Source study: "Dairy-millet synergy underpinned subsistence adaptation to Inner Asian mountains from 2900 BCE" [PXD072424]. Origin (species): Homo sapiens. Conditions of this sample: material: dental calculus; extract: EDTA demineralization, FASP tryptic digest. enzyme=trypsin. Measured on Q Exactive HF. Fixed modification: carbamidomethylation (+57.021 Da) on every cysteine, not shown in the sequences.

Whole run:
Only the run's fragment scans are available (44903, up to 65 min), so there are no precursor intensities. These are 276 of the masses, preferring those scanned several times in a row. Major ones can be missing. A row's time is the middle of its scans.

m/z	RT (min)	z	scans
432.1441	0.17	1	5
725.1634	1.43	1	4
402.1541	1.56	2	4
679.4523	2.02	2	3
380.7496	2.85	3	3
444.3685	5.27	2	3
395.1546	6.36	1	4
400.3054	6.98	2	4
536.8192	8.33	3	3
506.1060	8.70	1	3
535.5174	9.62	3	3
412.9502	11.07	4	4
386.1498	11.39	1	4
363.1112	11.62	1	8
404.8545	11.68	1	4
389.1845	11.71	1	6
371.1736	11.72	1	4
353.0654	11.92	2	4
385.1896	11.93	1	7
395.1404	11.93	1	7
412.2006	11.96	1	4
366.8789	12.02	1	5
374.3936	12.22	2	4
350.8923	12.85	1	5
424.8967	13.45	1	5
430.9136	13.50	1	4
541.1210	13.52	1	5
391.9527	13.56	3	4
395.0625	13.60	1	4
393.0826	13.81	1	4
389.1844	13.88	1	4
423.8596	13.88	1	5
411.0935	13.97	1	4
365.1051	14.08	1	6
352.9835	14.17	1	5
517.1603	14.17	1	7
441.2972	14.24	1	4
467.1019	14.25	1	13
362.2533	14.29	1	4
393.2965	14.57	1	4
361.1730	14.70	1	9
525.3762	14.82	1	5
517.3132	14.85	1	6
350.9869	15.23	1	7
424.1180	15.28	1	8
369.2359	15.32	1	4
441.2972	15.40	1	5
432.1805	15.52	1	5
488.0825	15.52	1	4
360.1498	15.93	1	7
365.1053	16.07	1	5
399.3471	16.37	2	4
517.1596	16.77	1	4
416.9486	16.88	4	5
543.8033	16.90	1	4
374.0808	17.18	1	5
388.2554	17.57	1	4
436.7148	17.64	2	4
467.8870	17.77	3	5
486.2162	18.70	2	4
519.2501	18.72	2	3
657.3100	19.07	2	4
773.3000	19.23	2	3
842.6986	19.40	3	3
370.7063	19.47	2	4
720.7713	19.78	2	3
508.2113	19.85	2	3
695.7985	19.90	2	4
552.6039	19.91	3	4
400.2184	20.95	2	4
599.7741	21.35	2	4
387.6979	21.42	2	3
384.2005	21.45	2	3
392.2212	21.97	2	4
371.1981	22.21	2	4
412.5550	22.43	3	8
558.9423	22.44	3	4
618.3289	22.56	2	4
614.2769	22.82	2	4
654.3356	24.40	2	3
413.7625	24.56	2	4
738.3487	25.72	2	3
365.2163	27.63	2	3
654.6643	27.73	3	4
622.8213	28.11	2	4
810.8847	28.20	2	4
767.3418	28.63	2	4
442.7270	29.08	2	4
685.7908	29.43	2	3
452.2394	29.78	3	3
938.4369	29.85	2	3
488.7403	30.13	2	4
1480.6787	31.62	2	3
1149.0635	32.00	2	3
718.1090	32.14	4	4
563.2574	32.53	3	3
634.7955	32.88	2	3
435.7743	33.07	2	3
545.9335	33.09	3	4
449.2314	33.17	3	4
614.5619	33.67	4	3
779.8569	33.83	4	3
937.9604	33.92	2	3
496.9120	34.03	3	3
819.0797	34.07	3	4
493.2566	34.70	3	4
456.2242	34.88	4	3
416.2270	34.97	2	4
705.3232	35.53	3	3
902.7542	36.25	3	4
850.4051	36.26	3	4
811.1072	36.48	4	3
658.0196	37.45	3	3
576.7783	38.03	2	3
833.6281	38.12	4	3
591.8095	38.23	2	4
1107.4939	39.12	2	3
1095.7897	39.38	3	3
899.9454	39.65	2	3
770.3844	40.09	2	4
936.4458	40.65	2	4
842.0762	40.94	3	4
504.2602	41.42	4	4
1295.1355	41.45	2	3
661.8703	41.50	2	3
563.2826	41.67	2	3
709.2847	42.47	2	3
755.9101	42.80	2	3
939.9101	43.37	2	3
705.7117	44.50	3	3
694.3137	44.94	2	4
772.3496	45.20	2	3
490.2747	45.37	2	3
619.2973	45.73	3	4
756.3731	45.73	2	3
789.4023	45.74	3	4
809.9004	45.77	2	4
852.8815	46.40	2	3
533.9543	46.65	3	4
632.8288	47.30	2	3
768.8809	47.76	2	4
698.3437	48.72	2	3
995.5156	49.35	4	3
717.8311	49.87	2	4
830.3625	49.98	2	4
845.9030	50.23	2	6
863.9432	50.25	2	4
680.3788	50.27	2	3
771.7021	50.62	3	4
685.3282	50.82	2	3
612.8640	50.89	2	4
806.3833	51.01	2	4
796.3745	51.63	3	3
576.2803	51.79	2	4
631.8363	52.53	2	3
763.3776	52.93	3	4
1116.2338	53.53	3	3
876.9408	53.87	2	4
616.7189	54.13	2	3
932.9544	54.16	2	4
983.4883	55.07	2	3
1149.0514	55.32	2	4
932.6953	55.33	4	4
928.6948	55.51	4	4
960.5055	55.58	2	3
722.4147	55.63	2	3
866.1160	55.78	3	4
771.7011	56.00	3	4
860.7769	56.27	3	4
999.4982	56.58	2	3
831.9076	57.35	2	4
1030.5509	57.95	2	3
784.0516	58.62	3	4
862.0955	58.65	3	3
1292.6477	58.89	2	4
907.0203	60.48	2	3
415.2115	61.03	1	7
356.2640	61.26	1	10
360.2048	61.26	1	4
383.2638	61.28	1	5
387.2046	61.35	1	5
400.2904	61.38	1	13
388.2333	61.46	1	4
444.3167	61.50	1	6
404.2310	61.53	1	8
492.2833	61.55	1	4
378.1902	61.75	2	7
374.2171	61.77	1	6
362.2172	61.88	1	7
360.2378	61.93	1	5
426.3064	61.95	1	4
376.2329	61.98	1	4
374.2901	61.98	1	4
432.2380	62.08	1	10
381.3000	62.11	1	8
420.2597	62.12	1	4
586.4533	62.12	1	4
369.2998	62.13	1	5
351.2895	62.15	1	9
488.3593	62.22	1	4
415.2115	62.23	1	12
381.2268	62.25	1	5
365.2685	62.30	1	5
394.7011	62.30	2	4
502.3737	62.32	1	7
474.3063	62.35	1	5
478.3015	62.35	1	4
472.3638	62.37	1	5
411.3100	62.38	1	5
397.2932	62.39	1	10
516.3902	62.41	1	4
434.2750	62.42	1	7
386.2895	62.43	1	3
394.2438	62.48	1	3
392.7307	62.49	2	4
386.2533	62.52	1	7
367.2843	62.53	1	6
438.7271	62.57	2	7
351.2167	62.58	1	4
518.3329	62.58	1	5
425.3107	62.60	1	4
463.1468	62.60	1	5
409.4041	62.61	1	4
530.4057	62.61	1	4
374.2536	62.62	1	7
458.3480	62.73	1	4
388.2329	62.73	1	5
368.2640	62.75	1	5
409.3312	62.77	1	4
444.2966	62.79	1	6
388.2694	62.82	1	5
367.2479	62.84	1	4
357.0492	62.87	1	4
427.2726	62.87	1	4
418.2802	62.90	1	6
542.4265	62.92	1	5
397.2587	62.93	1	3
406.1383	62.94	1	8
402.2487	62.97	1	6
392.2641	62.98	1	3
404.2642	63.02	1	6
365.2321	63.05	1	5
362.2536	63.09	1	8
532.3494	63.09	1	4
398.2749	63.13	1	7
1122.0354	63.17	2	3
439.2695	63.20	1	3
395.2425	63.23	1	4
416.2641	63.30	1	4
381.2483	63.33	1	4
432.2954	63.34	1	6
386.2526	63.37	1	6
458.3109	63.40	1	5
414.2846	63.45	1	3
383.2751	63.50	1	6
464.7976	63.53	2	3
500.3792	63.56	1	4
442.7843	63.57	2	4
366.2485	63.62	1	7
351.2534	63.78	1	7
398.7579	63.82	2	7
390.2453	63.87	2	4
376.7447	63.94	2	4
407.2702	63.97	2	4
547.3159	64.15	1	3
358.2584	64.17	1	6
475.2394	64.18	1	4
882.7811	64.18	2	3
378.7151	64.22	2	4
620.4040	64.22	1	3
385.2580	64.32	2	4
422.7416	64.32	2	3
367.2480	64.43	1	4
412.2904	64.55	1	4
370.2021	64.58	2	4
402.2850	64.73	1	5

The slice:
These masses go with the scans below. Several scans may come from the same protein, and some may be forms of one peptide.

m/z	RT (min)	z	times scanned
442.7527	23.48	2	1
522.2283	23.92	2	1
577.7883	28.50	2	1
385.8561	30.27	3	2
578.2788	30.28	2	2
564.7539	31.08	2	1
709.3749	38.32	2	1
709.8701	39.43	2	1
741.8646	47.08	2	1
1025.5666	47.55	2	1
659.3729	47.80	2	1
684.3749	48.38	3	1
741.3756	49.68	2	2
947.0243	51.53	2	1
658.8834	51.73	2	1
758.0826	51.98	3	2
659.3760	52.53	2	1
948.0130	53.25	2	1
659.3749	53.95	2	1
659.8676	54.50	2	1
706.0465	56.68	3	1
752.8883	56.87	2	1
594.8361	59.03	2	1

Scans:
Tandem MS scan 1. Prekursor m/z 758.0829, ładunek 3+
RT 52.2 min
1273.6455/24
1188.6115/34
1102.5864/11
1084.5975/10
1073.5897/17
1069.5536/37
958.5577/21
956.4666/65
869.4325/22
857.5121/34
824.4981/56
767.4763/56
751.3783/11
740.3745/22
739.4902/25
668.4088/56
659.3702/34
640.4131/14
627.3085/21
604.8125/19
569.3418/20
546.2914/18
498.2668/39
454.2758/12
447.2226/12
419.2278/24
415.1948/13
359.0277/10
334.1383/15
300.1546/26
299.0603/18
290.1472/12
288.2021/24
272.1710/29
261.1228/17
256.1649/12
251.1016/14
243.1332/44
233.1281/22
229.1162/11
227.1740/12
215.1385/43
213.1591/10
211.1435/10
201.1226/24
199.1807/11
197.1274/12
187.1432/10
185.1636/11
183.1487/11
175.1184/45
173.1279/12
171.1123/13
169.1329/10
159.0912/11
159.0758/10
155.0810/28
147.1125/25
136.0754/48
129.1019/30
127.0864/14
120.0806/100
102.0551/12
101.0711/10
Putative IDs:
* RLGELVVGPYDN(+0.98)TVVLEELR	0.85
Source protein: Collagen alpha-1(XII) chain (COL12A1, Q99715)
Ions assigned:
b6+	668.4088
b8+	824.4981
b7+	767.4763
immonium Y	136.0754
y1+	175.1184
y7+	857.5121
y10+	1188.6115
y5+	659.3702
internal LGE	300.1546
y2+	288.2021
y8+	958.5577
b5+	569.3418
y4+	546.2914
y9+	1073.5897
a6+	640.4131
b2-NH3++	127.0864
internal VVG	256.1649
immonium E	102.0551
b10+	1084.5975

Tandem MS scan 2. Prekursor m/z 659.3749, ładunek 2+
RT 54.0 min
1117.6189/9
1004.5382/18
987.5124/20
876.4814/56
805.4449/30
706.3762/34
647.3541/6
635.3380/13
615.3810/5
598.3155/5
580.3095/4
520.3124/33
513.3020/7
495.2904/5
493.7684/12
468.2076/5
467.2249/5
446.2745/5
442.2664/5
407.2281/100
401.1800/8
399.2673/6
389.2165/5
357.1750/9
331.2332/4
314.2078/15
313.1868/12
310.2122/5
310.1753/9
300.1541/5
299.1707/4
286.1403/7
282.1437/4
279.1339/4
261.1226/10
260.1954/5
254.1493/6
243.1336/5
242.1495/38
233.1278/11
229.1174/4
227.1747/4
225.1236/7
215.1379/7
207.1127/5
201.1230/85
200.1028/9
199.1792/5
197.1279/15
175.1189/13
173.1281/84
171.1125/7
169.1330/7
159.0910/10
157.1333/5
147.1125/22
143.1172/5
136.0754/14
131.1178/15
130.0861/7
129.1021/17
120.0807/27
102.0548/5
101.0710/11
Putative IDs:
* SLLQAVAN(+0.98)LPYK	0.99
Source protein: Collagen alpha-1(XII) chain (COL12A1, Q99715)
Ions assigned:
y3+	407.2281
b2+	201.1230
a2+	173.1281
y8+	876.4814
internal LQ	242.1495
y6+	706.3762
y4+	520.3124
y7+	805.4449
y1+	147.1125
y9-NH3+	987.5124
y9+	1004.5382
y1-H2O+	129.1021
b3+	314.2078
immonium Y	136.0754
y5+	635.3380
internal LQA	313.1868
internal PY-CO	233.1278
immonium Q	101.0710
internal PY	261.1226
y10+	1117.6189
internal AVAN(+0.98)	357.1750
y2+	310.1753
internal QA	200.1028
y1-NH3+	130.0861
internal AV	171.1125
b5+	513.3020
internal VAN(+0.98)	286.1403
b4+	442.2664
internal AN(+0.98)L	300.1541
internal AV-CO	143.1172
y3-H2O+	389.2165
internal LL-CO	199.1792
b5-H2O+	495.2904
internal QAV	299.1707
internal N(+0.98)L	229.1174
internal LL	227.1747

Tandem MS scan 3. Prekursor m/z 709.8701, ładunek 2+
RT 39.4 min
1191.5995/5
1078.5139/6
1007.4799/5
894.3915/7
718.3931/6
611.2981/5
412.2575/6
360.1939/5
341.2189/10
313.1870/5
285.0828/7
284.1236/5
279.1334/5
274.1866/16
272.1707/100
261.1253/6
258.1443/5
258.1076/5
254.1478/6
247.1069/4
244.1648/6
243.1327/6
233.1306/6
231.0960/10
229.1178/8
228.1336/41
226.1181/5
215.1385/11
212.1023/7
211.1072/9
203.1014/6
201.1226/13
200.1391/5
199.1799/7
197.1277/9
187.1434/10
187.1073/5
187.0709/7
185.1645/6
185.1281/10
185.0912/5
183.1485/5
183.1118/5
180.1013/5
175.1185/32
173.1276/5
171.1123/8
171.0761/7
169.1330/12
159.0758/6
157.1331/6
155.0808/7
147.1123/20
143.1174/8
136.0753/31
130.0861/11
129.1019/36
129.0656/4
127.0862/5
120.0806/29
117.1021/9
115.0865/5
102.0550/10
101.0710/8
Putative IDs:
* VQIALAQ(+0.98)YSGDPR	0.90
Source protein: Collagen alpha-1(XII) chain (COL12A1, Q99715)
Ions assigned:
y2+	272.1707
b2+	228.1336
y1+	175.1185
immonium Y	136.0753
b3+	341.2189
b2-NH3+	211.1072
immonium Q	101.0710
y8+	894.3915
y10+	1078.5139
b4+	412.2575
a2+	200.1391
y9+	1007.4799
y11+	1191.5995
internal QIA	313.1870

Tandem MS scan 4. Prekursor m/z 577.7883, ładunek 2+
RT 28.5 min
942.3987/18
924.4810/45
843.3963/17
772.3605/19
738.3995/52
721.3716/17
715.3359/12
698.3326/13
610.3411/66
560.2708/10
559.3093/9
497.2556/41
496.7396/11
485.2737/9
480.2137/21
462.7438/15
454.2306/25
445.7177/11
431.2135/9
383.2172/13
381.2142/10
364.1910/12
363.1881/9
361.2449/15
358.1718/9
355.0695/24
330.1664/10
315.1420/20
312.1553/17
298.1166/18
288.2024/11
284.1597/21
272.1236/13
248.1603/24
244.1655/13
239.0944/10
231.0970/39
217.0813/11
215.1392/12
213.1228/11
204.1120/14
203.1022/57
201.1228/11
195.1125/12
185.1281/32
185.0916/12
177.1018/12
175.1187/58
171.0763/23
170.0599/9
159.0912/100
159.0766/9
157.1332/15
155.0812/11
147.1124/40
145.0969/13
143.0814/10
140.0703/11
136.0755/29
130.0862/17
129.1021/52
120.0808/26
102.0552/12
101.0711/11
Putative IDs:
* TEWQLNAHR	0.99
Source protein: Collagen alpha-1(XII) chain (COL12A1, Q99715)
Ions assigned:
immonium W	159.0912
y5+	610.3411
y1+	175.1187
a2+	203.1022
y6+	738.3995
y7+	924.4810
y4+	497.2556
b2+	231.0970
y7-NH3++	454.2306
internal WQ	315.1420
b6+	772.3605
b7+	843.3963
y6-NH3+	721.3716
y7++	462.7438
y3+	383.2172
immonium E	102.0552
immonium Q	101.0711

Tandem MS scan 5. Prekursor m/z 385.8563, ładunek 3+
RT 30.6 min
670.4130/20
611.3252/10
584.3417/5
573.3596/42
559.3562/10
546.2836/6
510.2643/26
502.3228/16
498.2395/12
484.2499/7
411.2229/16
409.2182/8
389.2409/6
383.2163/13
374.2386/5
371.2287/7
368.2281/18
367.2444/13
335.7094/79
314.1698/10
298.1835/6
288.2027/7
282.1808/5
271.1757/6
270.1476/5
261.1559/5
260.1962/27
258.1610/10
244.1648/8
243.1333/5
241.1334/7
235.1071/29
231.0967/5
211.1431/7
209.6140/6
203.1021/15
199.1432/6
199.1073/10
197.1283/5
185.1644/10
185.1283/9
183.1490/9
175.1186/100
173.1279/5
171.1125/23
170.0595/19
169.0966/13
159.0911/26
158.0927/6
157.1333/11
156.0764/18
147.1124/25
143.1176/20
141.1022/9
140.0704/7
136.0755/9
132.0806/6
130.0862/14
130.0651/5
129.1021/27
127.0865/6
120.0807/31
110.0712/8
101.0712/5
Compared with scan 4, the neutral mass is about 0.99 Da heavier. The peaks in common include scan 4's b2+, y1+ and y3+. Moved by the same mass: scan 4's y4+ to 498.2395, y5+ to 611.3252.
Putative IDs:
* TEWQLN(+0.98)AHR	0.99
Source protein: Collagen alpha-1(XII) chain (COL12A1, Q99715)
Ions assigned:
y1+	175.1186
immonium W	159.0911
a2+	203.1021
y3+	383.2163
y4+	498.2395
y5+	611.3252
immonium H	110.0712
y1-NH3+	158.0927
immonium Q	101.0712
b2+	231.0967

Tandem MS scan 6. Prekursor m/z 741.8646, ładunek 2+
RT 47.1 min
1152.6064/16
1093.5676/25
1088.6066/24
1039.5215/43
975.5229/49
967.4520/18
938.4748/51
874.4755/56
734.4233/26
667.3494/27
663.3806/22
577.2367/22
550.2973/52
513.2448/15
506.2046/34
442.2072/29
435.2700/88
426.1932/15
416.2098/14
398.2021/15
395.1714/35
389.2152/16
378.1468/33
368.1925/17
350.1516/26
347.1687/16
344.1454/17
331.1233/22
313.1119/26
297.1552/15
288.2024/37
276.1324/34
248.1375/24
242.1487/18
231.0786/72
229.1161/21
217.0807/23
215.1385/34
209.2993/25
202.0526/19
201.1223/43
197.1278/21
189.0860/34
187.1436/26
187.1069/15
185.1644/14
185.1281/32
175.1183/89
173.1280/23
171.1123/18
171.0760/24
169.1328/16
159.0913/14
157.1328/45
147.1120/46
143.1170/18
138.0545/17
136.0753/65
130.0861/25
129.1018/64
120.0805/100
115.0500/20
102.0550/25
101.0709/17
Putative IDs:
* GGN(+0.98)TLTGM(+15.99)ALN(+0.98)FIR	0.98
Source protein: Collagen alpha-1(XII) chain (COL12A1, Q99715)
Ions assigned:
immonium F	120.0805
y1+	175.1183
y3+	435.2700
y8-CH4SO+	874.4755
y4+	550.2973
y8+	938.4748
y9-CH4SO+	975.5229
y9+	1039.5215
y2+	288.2024
b4-H2O+	313.1119
y6+	734.4233
y10-CH4SO+	1088.6066
y5+	663.3806
b4+	331.1233
b2+	115.0500
y10+	1152.6064
b5-H2O+	426.1932

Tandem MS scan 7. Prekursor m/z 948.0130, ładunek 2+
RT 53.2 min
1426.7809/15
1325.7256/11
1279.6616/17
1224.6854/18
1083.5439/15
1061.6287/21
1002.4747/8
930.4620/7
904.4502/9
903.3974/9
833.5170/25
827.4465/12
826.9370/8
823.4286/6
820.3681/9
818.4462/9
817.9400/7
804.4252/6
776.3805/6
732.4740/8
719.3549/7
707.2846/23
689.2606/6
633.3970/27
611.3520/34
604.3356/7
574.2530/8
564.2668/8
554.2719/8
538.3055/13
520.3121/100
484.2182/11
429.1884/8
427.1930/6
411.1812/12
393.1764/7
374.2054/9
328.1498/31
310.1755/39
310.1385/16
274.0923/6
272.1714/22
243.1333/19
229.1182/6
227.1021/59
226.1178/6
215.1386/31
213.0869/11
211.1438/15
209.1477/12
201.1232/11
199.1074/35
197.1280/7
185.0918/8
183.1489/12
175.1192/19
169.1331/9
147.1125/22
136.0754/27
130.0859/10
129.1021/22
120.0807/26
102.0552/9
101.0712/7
Putative IDs:
* LQ(+0.98)PQTTYDITVLPIYK selected as M+1	0.70
* LQ(+0.98)PQ(+0.98)TTYDITVLPIYK	0.15
Source protein: Collagen alpha-1(XII) chain (COL12A1, Q99715)
Ions assigned for the leading candidate:
y4+	520.3121
y2+	310.1755
a2+	215.1386
immonium Y	136.0754
y5+	633.3970
y7+	833.5170
y1+	147.1125
y1-H2O+	129.1021
y9+	1061.6287
b2+	243.1333
y10+	1224.6854
y12+	1426.7809
y11+	1325.7256
y1-NH3+	130.0859
y14-NH3++ isotope	818.4462
internal PIY	374.2054
y10-NH3++	604.3356
y14-NH3++	817.9400
immonium Q	101.0712

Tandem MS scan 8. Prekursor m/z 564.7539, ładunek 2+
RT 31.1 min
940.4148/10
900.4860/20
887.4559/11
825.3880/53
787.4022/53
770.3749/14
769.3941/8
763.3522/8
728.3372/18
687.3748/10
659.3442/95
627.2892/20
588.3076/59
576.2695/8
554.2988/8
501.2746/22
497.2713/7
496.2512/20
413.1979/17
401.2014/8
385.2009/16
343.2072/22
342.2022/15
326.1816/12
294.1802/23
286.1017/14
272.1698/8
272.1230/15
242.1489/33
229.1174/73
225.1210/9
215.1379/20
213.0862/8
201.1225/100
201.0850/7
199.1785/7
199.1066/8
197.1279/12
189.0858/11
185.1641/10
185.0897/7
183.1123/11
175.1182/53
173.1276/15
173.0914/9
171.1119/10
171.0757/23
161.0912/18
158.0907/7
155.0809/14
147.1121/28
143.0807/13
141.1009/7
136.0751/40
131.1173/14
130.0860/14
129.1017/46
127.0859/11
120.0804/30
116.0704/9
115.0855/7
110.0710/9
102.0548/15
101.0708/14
Putative IDs:
* TSDPTMSSFR	0.99
Source protein: Collagen alpha-1(XII) chain (COL12A1, Q99715)
Ions assigned:
y7+	825.3880
y1+	175.1182
immonium F	120.0804
b2-H2O+	171.0757
y5+	627.2892
y4+	496.2512
y6+	728.3372
a2+	161.0912
y7++	413.1979
b3-H2O+	286.1017
b2+	189.0858
y8+	940.4148
y1-NH3+	158.0907

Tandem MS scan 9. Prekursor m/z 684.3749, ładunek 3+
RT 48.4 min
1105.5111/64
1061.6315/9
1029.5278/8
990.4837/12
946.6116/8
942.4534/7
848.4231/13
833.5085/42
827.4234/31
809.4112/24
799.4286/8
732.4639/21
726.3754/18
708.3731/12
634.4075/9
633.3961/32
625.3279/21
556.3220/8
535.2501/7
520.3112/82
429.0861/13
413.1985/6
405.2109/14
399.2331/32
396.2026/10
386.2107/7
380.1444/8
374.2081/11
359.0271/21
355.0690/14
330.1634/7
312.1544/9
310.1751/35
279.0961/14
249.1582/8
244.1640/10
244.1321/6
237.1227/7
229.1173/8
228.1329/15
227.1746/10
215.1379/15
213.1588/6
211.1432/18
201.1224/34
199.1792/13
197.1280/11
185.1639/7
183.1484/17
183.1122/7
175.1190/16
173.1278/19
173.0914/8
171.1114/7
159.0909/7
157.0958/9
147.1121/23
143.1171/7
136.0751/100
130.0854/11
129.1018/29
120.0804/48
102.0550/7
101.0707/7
Putative IDs:
* RLQ(+0.98)PQ(+0.98)TTYDITVLPIYK	0.98
Source protein: Collagen alpha-1(XII) chain (COL12A1, Q99715)
Ions assigned:
immonium Y	136.0751
y4+	520.3112
b9+	1105.5111
y7+	833.5085
y2+	310.1751
internal TV	201.1224
b3+	399.2331
y5+	633.3961
b7+	827.4234
y1-H2O+	129.1018
b7-H2O+	809.4112
y1+	147.1121
y6+	732.4639
b5+	625.3279
internal TV-CO	173.1278
internal LP	211.1432
b6+	726.3754
internal LP-CO	183.1484
internal IT	215.1379
internal YD	279.0961
b7-H2O++	405.2109
b8+	990.4837
internal PIY	374.2081
y1-NH3+	130.0854
internal IT-H2O	197.1280
internal DIT-H2O	312.1544
a7+	799.4286
internal TYD	380.1444
internal DI	229.1173
internal VL-CO	185.1639
internal TV-H2O	183.1122
internal DIT	330.1634
internal VL	213.1588

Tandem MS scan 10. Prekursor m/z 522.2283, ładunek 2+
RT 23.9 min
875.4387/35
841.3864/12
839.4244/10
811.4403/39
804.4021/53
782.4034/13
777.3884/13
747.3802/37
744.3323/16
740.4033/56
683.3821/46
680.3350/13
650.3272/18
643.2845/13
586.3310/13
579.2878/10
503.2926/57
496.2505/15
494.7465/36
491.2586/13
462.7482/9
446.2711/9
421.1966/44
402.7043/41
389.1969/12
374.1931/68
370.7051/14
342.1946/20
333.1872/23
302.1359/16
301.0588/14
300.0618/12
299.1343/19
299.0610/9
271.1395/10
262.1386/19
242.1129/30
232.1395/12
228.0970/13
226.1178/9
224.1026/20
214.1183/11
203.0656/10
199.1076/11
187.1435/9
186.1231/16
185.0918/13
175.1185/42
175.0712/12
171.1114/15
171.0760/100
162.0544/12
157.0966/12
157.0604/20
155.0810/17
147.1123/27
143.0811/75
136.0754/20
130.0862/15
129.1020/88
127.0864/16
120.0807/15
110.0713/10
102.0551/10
Relative to scan 8, the neutral mass is about 85.05 Da lighter. The peaks in common include scan 8's y1+ and y4+. Shifted by that mass: that scan's y6+ to 643.2845 (y5+ here).
Putative IDs:
* SDPTM(+15.99)SSFR	0.85
Source protein: Collagen alpha-1(XII) chain (COL12A1, Q99715)
Ions assigned:
y7++	421.1966
y1+	175.1185
y6+	744.3323
y4+	496.2505
immonium F	120.0807
y6-CH4SO+	680.3350
y7-CH4SO+	777.3884
y5+	643.2845
a2+	175.0712
y7-CH4SO++	389.1969
y7+	841.3864
y5-CH4SO+	579.2878
b2+	203.0656

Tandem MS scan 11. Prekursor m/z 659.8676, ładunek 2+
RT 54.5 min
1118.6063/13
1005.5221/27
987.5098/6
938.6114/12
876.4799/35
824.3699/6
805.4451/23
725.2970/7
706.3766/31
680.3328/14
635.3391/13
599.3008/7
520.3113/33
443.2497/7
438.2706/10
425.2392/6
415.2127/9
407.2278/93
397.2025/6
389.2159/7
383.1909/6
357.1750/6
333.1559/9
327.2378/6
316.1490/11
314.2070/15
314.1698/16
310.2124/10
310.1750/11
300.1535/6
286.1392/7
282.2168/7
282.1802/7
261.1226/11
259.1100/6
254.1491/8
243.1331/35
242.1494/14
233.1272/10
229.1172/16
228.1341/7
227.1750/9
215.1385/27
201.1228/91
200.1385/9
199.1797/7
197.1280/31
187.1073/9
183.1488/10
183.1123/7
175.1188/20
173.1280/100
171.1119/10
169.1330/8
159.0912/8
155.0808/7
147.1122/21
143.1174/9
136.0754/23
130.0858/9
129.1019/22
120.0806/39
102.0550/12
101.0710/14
Against scan 2, this peptide measures about 0.99 Da heavier. Recurring here: that scan's y1+, y2+, y3+, y4+, y5+, y6+, y7+ and y8+. Shifted by that mass: scan 2's b4+ to 443.2497, y9+ to 1005.5221, y10+ to 1118.6063.
Putative IDs:
* SLLQ(+0.98)AVAN(+0.98)LPYK	0.99
Source protein: Collagen alpha-1(XII) chain (COL12A1, Q99715)
Ions assigned:
a2+	173.1280
y3+	407.2278
b2+	201.1228
internal LQ(+0.98)	243.1331
y8+	876.4799
y4+	520.3113
y6+	706.3766
internal LQ(+0.98)-CO	215.1385
y9+	1005.5221
immonium Y	136.0754
y7+	805.4451
y1-H2O+	129.1019
y1+	147.1122
internal LQ(+0.98)A	314.1698
internal N(+0.98)L	229.1172
b3+	314.2070
internal AVA	242.1494
y5+	635.3391
y10+	1118.6063
internal PY	261.1226
y2+	310.1750
internal AV	171.1119
internal PY-CO	233.1272
y1-NH3+	130.0858
internal LL	227.1750
internal AV-CO	143.1174
internal VAN(+0.98)	286.1392
internal LL-CO	199.1797
b2-H2O+	183.1123
y3-H2O+	389.2159
b4+	443.2497
internal Q(+0.98)AV	300.1535
b4-H2O+	425.2392
internal AVAN(+0.98)	357.1750

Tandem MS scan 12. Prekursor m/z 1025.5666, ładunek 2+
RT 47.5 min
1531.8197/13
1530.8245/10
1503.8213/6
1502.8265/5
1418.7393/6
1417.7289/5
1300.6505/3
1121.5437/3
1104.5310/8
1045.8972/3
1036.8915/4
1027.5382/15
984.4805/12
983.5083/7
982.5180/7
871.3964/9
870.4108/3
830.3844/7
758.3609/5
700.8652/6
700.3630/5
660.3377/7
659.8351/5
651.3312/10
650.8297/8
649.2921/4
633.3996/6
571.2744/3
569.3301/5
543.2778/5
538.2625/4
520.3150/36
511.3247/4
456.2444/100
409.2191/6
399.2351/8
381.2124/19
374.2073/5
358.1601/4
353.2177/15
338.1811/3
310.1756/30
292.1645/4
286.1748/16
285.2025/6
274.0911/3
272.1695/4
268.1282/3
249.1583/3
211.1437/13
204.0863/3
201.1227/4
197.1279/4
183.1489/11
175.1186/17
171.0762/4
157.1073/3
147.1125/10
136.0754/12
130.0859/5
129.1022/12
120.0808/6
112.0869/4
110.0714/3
Against scan 9, this peptide measures about 0.98 Da lighter. The peaks in common include that scan's b3+, y1+, y2+, y4+ and y5+. Shifted by that mass: scan 9's b9+ to 1104.5310.
Putative IDs:
* RLQ(+0.98)PQTTYDITVLPIYK	0.85
Source protein: Collagen alpha-1(XII) chain (COL12A1, Q99715)
Ions assigned:
y4+	520.3150
y2+	310.1756
b13+ isotope	1531.8197
immonium Y	136.0754
y1-H2O+	129.1022
b11-H2O++ isotope	651.3312
y1+	147.1125
b13+	1530.8245
b9+	1104.5310
b11-H2O++	650.8297
b3+	399.2351
b11++ isotope	660.3377
b12+ isotope	1418.7393
y5+	633.3996
a13+ isotope	1503.8213
b12-H2O++ isotope	700.8652
internal PIY	374.2073
b11++	659.8351
b12-H2O++	700.3630
b12+	1417.7289
a13+	1502.8265
y1-NH3+	130.0859
y2-H2O+	292.1645
immonium R-NH3	112.0869
b11-H2O+	1300.6505

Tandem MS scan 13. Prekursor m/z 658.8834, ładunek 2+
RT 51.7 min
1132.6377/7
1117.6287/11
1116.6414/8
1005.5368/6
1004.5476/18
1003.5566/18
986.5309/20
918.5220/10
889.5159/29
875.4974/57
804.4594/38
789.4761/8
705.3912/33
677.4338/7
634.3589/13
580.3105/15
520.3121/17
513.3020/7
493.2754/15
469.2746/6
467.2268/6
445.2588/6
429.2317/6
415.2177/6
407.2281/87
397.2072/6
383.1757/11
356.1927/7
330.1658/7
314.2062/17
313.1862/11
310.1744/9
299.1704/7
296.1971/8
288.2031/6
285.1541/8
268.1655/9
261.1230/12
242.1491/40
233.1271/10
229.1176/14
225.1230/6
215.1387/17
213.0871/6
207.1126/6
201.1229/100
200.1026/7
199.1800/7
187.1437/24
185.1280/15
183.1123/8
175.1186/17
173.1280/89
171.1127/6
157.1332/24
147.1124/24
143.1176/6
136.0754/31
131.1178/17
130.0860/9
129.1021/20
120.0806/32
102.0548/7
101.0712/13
Against scan 2, this peptide measures about 0.98 Da lighter. Shared peaks include that scan's b2+, b3+, b5+, y1+, y2+, y3+ and y4+. Moved by the same mass: scan 2's y5+ to 634.3589, y6+ to 705.3912, y7+ to 804.4594, y8+ to 875.4974, y9+ to 1003.5566.
Putative IDs:
* SLLQAVANLPYK	0.99
Source protein: Collagen alpha-1(XII) chain (COL12A1, Q99715)
Ions assigned:
b2+	201.1229
a2+	173.1280
y3+	407.2281
y8+	875.4974
internal LQ	242.1491
y7+	804.4594
y6+	705.3912
immonium Y	136.0754
y1+	147.1124
y1-H2O+	129.1021
y9-NH3+	986.5309
y9+	1003.5566
b3+	314.2062
y4+	520.3121
immonium Q	101.0712
y5+	634.3589
internal PY	261.1230
internal LQA	313.1862
internal PY-CO	233.1271
y2+	310.1744
y1-NH3+	130.0860
y10+	1116.6414
b3-H2O+	296.1971
internal VAN	285.1541
b2-H2O+	183.1123
b5+	513.3020
internal QAV	299.1704
internal QA	200.1026
internal AVAN	356.1927
internal AV	171.1127
internal AV-CO	143.1176

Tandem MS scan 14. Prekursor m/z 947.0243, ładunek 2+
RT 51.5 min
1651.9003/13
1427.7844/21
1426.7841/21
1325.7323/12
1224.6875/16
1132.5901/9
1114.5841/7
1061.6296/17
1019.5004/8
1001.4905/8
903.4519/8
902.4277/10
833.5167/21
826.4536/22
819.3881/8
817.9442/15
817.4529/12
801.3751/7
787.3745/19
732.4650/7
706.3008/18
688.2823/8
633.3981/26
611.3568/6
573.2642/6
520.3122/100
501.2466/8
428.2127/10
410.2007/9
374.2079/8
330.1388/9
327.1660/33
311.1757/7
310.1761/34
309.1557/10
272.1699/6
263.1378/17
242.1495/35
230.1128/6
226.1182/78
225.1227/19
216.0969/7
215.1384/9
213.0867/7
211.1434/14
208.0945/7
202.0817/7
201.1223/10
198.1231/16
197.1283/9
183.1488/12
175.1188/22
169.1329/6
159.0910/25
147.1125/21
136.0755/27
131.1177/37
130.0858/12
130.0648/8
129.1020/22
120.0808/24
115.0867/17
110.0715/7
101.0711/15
Relative to scan 12, this peptide measures about 157.08 Da lighter. Recurring here: scan 12's y1+, y2+, y4+ and y5+. Shifted by that mass: scan 12's b3+ to 242.1495 (b2+ here).
Putative IDs:
* LQPQTTYDITVLPIYK	0.99
Source protein: Collagen alpha-1(XII) chain (COL12A1, Q99715)
Ions assigned:
y4+	520.3122
internal QP	226.1182
b2+	242.1495
y2+	310.1761
internal PQT	327.1660
immonium Y	136.0755
y5+	633.3981
y14++	826.4536
y1-H2O+	129.1020
y1+	147.1125
y12+ isotope	1427.7844
y12+	1426.7841
y7+	833.5167
b2-NH3+	225.1227
internal PQTTYD	706.3008
y9+	1061.6296
internal QP-CO	198.1231
y10+	1224.6875
immonium Q	101.0711
y14-NH3++	817.9442
internal LP	211.1434
y14+	1651.9003
y11+	1325.7323
y14-H2O++	817.4529
internal LP-CO	183.1488
y1-NH3+	130.0858
internal PQT-H2O	309.1557
internal TV	201.1223
internal PQTT	428.2127
internal IT-H2O	197.1283
internal IT	215.1384
internal PIY	374.2079
y6+	732.4650
internal QT	230.1128

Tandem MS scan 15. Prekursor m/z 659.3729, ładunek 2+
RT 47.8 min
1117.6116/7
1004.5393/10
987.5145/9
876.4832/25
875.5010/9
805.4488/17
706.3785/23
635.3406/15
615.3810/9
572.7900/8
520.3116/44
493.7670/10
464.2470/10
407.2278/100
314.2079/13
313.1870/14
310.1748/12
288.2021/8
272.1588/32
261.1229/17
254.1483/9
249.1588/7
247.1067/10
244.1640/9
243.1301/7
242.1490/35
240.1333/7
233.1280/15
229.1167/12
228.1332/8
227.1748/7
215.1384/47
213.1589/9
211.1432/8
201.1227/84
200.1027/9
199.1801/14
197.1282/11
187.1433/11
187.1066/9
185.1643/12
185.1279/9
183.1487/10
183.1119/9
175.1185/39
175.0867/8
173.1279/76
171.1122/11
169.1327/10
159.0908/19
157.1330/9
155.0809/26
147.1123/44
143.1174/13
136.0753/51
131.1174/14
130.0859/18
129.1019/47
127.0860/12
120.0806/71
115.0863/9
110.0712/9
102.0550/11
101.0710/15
Same precursor as scan 2, but 6 min earlier. Recurring here: scan 2's y3+, y4+, y5+, y6+, y7+, y8+, y9+ and y10+.
Putative IDs:
* SLLQAVAN(+0.98)LPYK	0.99
Source protein: Collagen alpha-1(XII) chain (COL12A1, Q99715)
Ions assigned:
y3+	407.2278
b2+	201.1227
a2+	173.1279
immonium Y	136.0753
y1-H2O+	129.1019
y1+	147.1123
y4+	520.3116
internal LQ	242.1490
y8+	876.4832
y6+	706.3785
y1-NH3+	130.0859
internal PY	261.1229
y7+	805.4488
immonium Q	101.0710
y5+	635.3406
internal PY-CO	233.1280
internal LL-CO	199.1801
internal LQA	313.1870
b3+	314.2079
internal AV-CO	143.1174
internal N(+0.98)L	229.1167
y2+	310.1748
internal AV	171.1122
y9+	1004.5393
internal LP-CO	183.1487
y9-NH3+	987.5145
b2-H2O+	183.1119
internal QA	200.1027
internal LP	211.1432
y10+	1117.6116
internal LL	227.1748

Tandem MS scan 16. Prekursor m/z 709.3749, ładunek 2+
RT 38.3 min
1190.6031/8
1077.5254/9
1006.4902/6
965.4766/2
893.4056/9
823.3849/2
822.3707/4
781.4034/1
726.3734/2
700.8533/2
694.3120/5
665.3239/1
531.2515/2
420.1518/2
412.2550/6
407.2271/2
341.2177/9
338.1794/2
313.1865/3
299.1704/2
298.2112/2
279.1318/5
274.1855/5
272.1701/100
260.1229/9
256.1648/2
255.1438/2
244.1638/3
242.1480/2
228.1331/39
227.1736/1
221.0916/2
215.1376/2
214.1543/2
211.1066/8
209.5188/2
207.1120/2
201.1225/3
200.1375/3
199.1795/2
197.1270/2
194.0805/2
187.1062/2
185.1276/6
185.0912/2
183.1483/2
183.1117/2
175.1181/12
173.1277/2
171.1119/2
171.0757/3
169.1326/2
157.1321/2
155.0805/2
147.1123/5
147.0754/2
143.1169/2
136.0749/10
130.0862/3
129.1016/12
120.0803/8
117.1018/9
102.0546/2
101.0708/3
Compared with scan 3, this peptide measures about 0.99 Da lighter. Recurring here: scan 3's b2+, b3+, b4+, y1+ and y2+. Moved by the same mass: scan 3's y8+ to 893.4056, y9+ to 1006.4902, y10+ to 1077.5254, y11+ to 1190.6031.
Putative IDs:
* VQIALAQYSGDPR	0.99
Source protein: Collagen alpha-1(XII) chain (COL12A1, Q99715)
Ions assigned:
y2+	272.1701
b2+	228.1331
y1+	175.1181
immonium Y	136.0749
y8+	893.4056
y10+	1077.5254
b3+	341.2177
y11+	1190.6031
b2-NH3+	211.1066
y9+	1006.4902
internal IA	185.1276
b4+	412.2550
y6+	694.3120
y7+	822.3707
a2+	200.1375
immonium Q	101.0708
internal QIA	313.1865
internal IA-CO	157.1321
internal IAL	298.2112
y5+	531.2515
internal QI-CO	214.1543
y2-NH3+	255.1438
p-NH3++	700.8533
internal QI	242.1480
internal ALA	256.1648

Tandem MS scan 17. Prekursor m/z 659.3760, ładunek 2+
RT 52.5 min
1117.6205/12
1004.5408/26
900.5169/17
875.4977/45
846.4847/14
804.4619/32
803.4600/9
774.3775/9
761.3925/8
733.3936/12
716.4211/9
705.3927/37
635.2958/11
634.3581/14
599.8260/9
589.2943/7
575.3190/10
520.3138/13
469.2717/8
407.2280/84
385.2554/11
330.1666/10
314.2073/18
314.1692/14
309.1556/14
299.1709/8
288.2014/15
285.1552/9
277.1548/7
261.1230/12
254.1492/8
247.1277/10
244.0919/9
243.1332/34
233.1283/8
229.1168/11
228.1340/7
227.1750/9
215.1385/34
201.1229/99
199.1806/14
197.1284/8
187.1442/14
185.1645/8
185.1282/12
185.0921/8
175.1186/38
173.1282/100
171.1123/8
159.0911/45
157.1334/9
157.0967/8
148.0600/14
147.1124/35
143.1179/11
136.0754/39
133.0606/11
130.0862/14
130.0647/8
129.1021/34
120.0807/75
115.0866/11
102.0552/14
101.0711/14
Same precursor as scan 2. A modification may sit on another residue here, which would move the fragments between the two sites. The peaks in common include that scan's b2+, b3+, y1+, y3+, y4+, y9+ and y10+.
Putative IDs:
* SLLQ(+0.98)AVANLPYK	0.99
Source protein: Collagen alpha-1(XII) chain (COL12A1, Q99715)
Ions assigned:
a2+	173.1282
b2+	201.1229
y3+	407.2280
y8+	875.4977
immonium Y	136.0754
y6+	705.3927
y1+	147.1124
y1-H2O+	129.1021
internal LQ(+0.98)	243.1332
internal LQ(+0.98)-CO	215.1385
y7+	804.4619
y9+	1004.5408
b3+	314.2073
internal LQ(+0.98)A	314.1692
y5+	634.3581
y1-NH3+	130.0862
internal LL-CO	199.1806
y4+	520.3138
y10+	1117.6205
internal PY	261.1230
internal AV-CO	143.1179
internal LL	227.1750
internal VAN	285.1552
internal PY-CO	233.1283
internal AV	171.1123
internal ANL	299.1709
internal NL	228.1340

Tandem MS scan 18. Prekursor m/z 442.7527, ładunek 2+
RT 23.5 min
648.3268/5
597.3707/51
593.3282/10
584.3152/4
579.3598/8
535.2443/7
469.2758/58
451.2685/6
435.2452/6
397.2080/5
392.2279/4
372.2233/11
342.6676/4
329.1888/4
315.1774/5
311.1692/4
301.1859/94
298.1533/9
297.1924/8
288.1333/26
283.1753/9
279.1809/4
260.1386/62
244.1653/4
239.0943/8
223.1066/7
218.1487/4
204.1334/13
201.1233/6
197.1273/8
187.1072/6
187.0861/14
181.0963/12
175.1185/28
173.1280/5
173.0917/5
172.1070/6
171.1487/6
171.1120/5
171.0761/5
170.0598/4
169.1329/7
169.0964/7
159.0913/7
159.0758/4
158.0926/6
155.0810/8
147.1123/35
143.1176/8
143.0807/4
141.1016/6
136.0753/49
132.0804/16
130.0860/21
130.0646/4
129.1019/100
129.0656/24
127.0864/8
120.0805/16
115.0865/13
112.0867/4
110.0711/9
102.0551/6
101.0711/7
Putative IDs:
* TWKPAPGK	0.99
Source protein: Collagen alpha-1(XII) chain (COL12A1, Q99715)
Ions assigned:
y1-H2O+	129.1019
y3+	301.1859
a2+	260.1386
y5+	469.2758
y6+	597.3707
y1+	147.1123
b2+	288.1333
y1-NH3+	130.0860
y2+	204.1334
y4+	372.2233
y3-H2O+	283.1753
internal PG-CO	127.0864
internal KPA	297.1924
internal PG	155.0810
internal PA	169.0964
immonium W	159.0913
internal PA-CO	141.1016
y2-NH3+	187.1072
b5+	584.3152
y7++	392.2279

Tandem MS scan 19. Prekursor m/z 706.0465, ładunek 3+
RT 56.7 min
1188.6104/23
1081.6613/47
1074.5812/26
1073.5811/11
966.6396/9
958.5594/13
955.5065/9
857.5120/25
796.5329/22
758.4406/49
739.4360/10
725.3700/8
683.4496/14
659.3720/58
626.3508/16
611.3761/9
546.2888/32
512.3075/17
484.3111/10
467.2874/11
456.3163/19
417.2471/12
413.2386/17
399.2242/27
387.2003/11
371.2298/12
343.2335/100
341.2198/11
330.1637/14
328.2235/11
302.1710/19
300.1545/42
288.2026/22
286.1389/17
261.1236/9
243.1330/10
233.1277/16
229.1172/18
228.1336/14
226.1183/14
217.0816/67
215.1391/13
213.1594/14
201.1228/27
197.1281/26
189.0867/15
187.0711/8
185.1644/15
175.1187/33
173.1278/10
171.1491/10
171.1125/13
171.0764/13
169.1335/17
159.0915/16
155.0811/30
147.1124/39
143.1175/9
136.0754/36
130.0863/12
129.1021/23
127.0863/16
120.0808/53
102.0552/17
Compared with scan 1, this peptide measures about 156.11 Da lighter. The peaks in common include that scan's y1+, y2+, y4+, y5+, y7+, y8+, y9+ and y10+. Shifted by that mass: scan 1's b5+ to 413.2386 (b4+ here), b6+ to 512.3075 (b5+ here), b7+ to 611.3761 (b6+ here).
Putative IDs:
* LGELVVGPYDN(+0.98)TVVLEELR	0.99
Source protein: Collagen alpha-1(XII) chain (COL12A1, Q99715)
Ions assigned:
y5+	659.3720
y6+	758.4406
b3+	300.1545
immonium Y	136.0754
y1+	175.1187
y4+	546.2888
internal GELV	399.2242
y7+	857.5120
y10+	1188.6104
y2+	288.2026
immonium E	102.0552
b5+	512.3075
b4+	413.2386
b2+	171.1125
y8+	958.5594
y3+	417.2471
y9+	1073.5811
a5+	484.3111
a2+	143.1175
b6+	611.3761

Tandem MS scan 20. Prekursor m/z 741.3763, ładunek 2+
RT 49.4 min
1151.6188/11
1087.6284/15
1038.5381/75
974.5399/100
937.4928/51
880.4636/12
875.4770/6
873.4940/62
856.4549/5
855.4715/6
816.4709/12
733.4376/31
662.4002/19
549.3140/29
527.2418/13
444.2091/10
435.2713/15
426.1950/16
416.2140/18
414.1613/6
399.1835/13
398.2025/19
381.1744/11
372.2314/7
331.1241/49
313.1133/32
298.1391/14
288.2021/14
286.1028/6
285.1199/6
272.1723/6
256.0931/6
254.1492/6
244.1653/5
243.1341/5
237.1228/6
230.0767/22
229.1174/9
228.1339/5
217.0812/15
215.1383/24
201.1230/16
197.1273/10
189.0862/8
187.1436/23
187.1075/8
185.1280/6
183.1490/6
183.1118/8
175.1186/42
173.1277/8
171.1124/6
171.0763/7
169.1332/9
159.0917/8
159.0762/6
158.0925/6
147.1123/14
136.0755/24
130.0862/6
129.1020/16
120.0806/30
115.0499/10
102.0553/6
Against scan 6, the neutral mass is about 0.98 Da lighter. Recurring here: scan 6's b2+, b4+, y1+, y2+ and y3+. Moved by the same mass: scan 6's y4+ to 549.3140, y5+ to 662.4002, y6+ to 733.4376, y8+ to 937.4928, y9+ to 1038.5381.
Putative IDs:
* GGN(+0.98)TLTGM(+15.99)ALNFIR	0.98
Source protein: Collagen alpha-1(XII) chain (COL12A1, Q99715)
Ions assigned:
y9-CH4SO+	974.5399
y9+	1038.5381
y8-CH4SO+	873.4940
y8+	937.4928
b4+	331.1241
y1+	175.1186
b4-H2O+	313.1133
y6+	733.4376
immonium F	120.0806
y4+	549.3140
internal TL	215.1383
internal TL-CO	187.1436
b3+	230.0767
y5+	662.4002
a5+	416.2140
b5-H2O+	426.1950
y10-CH4SO+	1087.6284
internal N(+0.98)T	217.0812
y3+	435.2713
y2+	288.2021
b6-H2O+	527.2418
y7-CH4SO+	816.4709
y7+	880.4636
y10+	1151.6188
b5+	444.2091
b2+	115.0499
internal TL-H2O	197.1273
internal N(+0.98)T-CO	189.0862
internal AL	185.1280
internal TG	159.0762
y1-NH3+	158.0925
internal LN	228.1339

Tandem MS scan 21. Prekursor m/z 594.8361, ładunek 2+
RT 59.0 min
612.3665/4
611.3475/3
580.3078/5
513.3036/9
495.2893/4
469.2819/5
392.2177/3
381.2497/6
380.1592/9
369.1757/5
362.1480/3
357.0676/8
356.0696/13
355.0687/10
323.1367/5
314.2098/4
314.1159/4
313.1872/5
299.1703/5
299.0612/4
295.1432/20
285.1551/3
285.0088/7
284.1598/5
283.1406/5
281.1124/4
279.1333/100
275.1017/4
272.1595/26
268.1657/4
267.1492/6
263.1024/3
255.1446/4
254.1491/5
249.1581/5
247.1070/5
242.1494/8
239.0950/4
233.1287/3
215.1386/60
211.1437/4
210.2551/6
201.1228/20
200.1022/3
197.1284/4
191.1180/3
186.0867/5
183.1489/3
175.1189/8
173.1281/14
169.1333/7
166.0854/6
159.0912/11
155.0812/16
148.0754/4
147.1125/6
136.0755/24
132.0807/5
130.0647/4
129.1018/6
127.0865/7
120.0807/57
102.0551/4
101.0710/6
Compared with scan 13, the neutral mass is about 128.09 Da lighter. Recurring here: scan 13's b2+, b3+ and b5+. Shifted by that mass: that scan's y3+ to 279.1333 (y2+ here), y4+ to 392.2177 (y3+ here).
Putative IDs:
* SLLQAVANLPY	0.99
Source protein: Collagen alpha-1(XII) chain (COL12A1, Q99715)
Ions assigned:
y2+	279.1333
immonium Y	136.0755
b2+	201.1228
a2+	173.1281
b5+	513.3036
internal AVA	242.1494
immonium Q	101.0710
internal LQA	313.1872
internal QAV	299.1703
b6+	612.3665
b3+	314.2098
b5-H2O+	495.2893
y3+	392.2177
internal VAN	285.1551

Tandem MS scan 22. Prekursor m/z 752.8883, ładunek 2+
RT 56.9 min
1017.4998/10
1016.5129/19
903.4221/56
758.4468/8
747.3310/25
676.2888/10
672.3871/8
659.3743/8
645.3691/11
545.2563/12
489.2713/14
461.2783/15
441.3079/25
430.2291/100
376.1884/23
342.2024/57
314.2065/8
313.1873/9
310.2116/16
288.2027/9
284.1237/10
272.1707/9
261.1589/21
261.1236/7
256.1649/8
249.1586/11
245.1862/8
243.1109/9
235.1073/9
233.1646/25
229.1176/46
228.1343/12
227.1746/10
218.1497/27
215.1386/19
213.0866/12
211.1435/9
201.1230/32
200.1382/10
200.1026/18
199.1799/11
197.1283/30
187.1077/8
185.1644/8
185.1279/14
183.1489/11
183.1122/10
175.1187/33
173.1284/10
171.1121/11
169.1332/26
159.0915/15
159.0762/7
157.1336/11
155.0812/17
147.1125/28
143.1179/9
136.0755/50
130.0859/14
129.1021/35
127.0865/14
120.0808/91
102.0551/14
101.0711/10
Putative IDs:
* GPYDNTVVLEELR	0.45
Source protein: Collagen alpha-1(XII) chain (COL12A1, Q99715), if the peptide is right
Ions assigned:
immonium Y	136.0755
y1+	175.1187
b7+	747.3310
b2+	155.0812
a2+	127.0865
immonium E	102.0551
y2+	288.2027
y5+	659.3743
y6+	758.4468

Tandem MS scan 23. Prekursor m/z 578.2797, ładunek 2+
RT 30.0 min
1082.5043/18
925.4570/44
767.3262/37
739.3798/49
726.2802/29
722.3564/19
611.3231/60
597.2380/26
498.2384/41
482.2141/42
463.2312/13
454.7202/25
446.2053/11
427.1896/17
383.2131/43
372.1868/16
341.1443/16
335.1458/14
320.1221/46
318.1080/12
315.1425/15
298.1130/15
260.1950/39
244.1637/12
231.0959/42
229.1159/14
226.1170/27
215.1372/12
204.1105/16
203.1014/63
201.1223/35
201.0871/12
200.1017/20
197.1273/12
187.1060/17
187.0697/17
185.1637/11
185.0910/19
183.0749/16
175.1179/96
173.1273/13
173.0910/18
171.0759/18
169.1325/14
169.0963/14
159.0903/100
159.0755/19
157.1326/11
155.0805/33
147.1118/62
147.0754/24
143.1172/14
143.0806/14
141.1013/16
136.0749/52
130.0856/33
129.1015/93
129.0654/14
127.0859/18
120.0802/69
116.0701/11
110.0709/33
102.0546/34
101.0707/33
The same neutral mass as scan 5, at another charge. The peaks in common include scan 5's b2+, y1+, y3+, y4+ and y5+.
Putative IDs:
* TEWQLN(+0.98)AHR	0.99
Source protein: Collagen alpha-1(XII) chain (COL12A1, Q99715)
Ions assigned:
immonium W	159.0903
y1+	175.1179
a2+	203.1014
y5+	611.3231
y6+	739.3798
y7+	925.4570
y3+	383.2131
b8-H2O++	482.2141
b2+	231.0959
y4+	498.2384
immonium E	102.0546
immonium Q	101.0707
immonium H	110.0709
y7-NH3++	454.7202
y6-NH3+	722.3564
y7++	463.2312

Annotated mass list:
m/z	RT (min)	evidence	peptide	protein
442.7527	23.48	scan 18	TWKPAPGK	COL12A1
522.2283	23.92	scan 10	SDPTM(+15.99)SSFR	COL12A1
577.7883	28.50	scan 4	TEWQLNAHR	COL12A1
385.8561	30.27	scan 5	TEWQLN(+0.98)AHR	COL12A1
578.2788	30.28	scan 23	TEWQLN(+0.98)AHR	COL12A1
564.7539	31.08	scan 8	TSDPTMSSFR	COL12A1
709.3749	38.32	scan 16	VQIALAQYSGDPR	COL12A1
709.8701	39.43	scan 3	VQIALAQ(+0.98)YSGDPR	COL12A1
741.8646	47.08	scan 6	GGN(+0.98)TLTGM(+15.99)ALN(+0.98)FIR	COL12A1
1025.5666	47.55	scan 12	RLQ(+0.98)PQTTYDITVLPIYK	COL12A1
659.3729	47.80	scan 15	SLLQAVAN(+0.98)LPYK	COL12A1
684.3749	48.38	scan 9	RLQ(+0.98)PQ(+0.98)TTYDITVLPIYK	COL12A1
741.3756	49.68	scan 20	GGN(+0.98)TLTGM(+15.99)ALNFIR	COL12A1
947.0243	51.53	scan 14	LQPQTTYDITVLPIYK	COL12A1
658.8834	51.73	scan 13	SLLQAVANLPYK	COL12A1
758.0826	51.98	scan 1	RLGELVVGPYDN(+0.98)TVVLEELR	COL12A1
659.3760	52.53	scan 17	SLLQ(+0.98)AVANLPYK	COL12A1
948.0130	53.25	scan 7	LQ(+0.98)PQTTYDITVLPIYK selected as M+1 (uncertain)	COL12A1
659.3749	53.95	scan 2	SLLQAVAN(+0.98)LPYK	COL12A1
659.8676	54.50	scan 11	SLLQ(+0.98)AVAN(+0.98)LPYK	COL12A1
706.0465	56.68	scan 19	LGELVVGPYDN(+0.98)TVVLEELR	COL12A1
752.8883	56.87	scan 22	GPYDNTVVLEELR (only a guess)	COL12A1, if the peptide is right
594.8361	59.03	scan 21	SLLQAVANLPY	COL12A1

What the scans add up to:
- Scans 1, 2, 3, 4, 5, 6, 7, 8, 9, 10, 11, 12, 13, 14, 15, 16, 17, 18, 19, 20, 21 and 23: 12 peptides of Collagen alpha-1(XII) chain (COL12A1, Q99715). These scans cover residues 1015-1022, 1054-1070, 1095-1104, 1129-1148, 1236-1257 and 1261-1286 of its 3063 residues. Scan 22 may belong here too.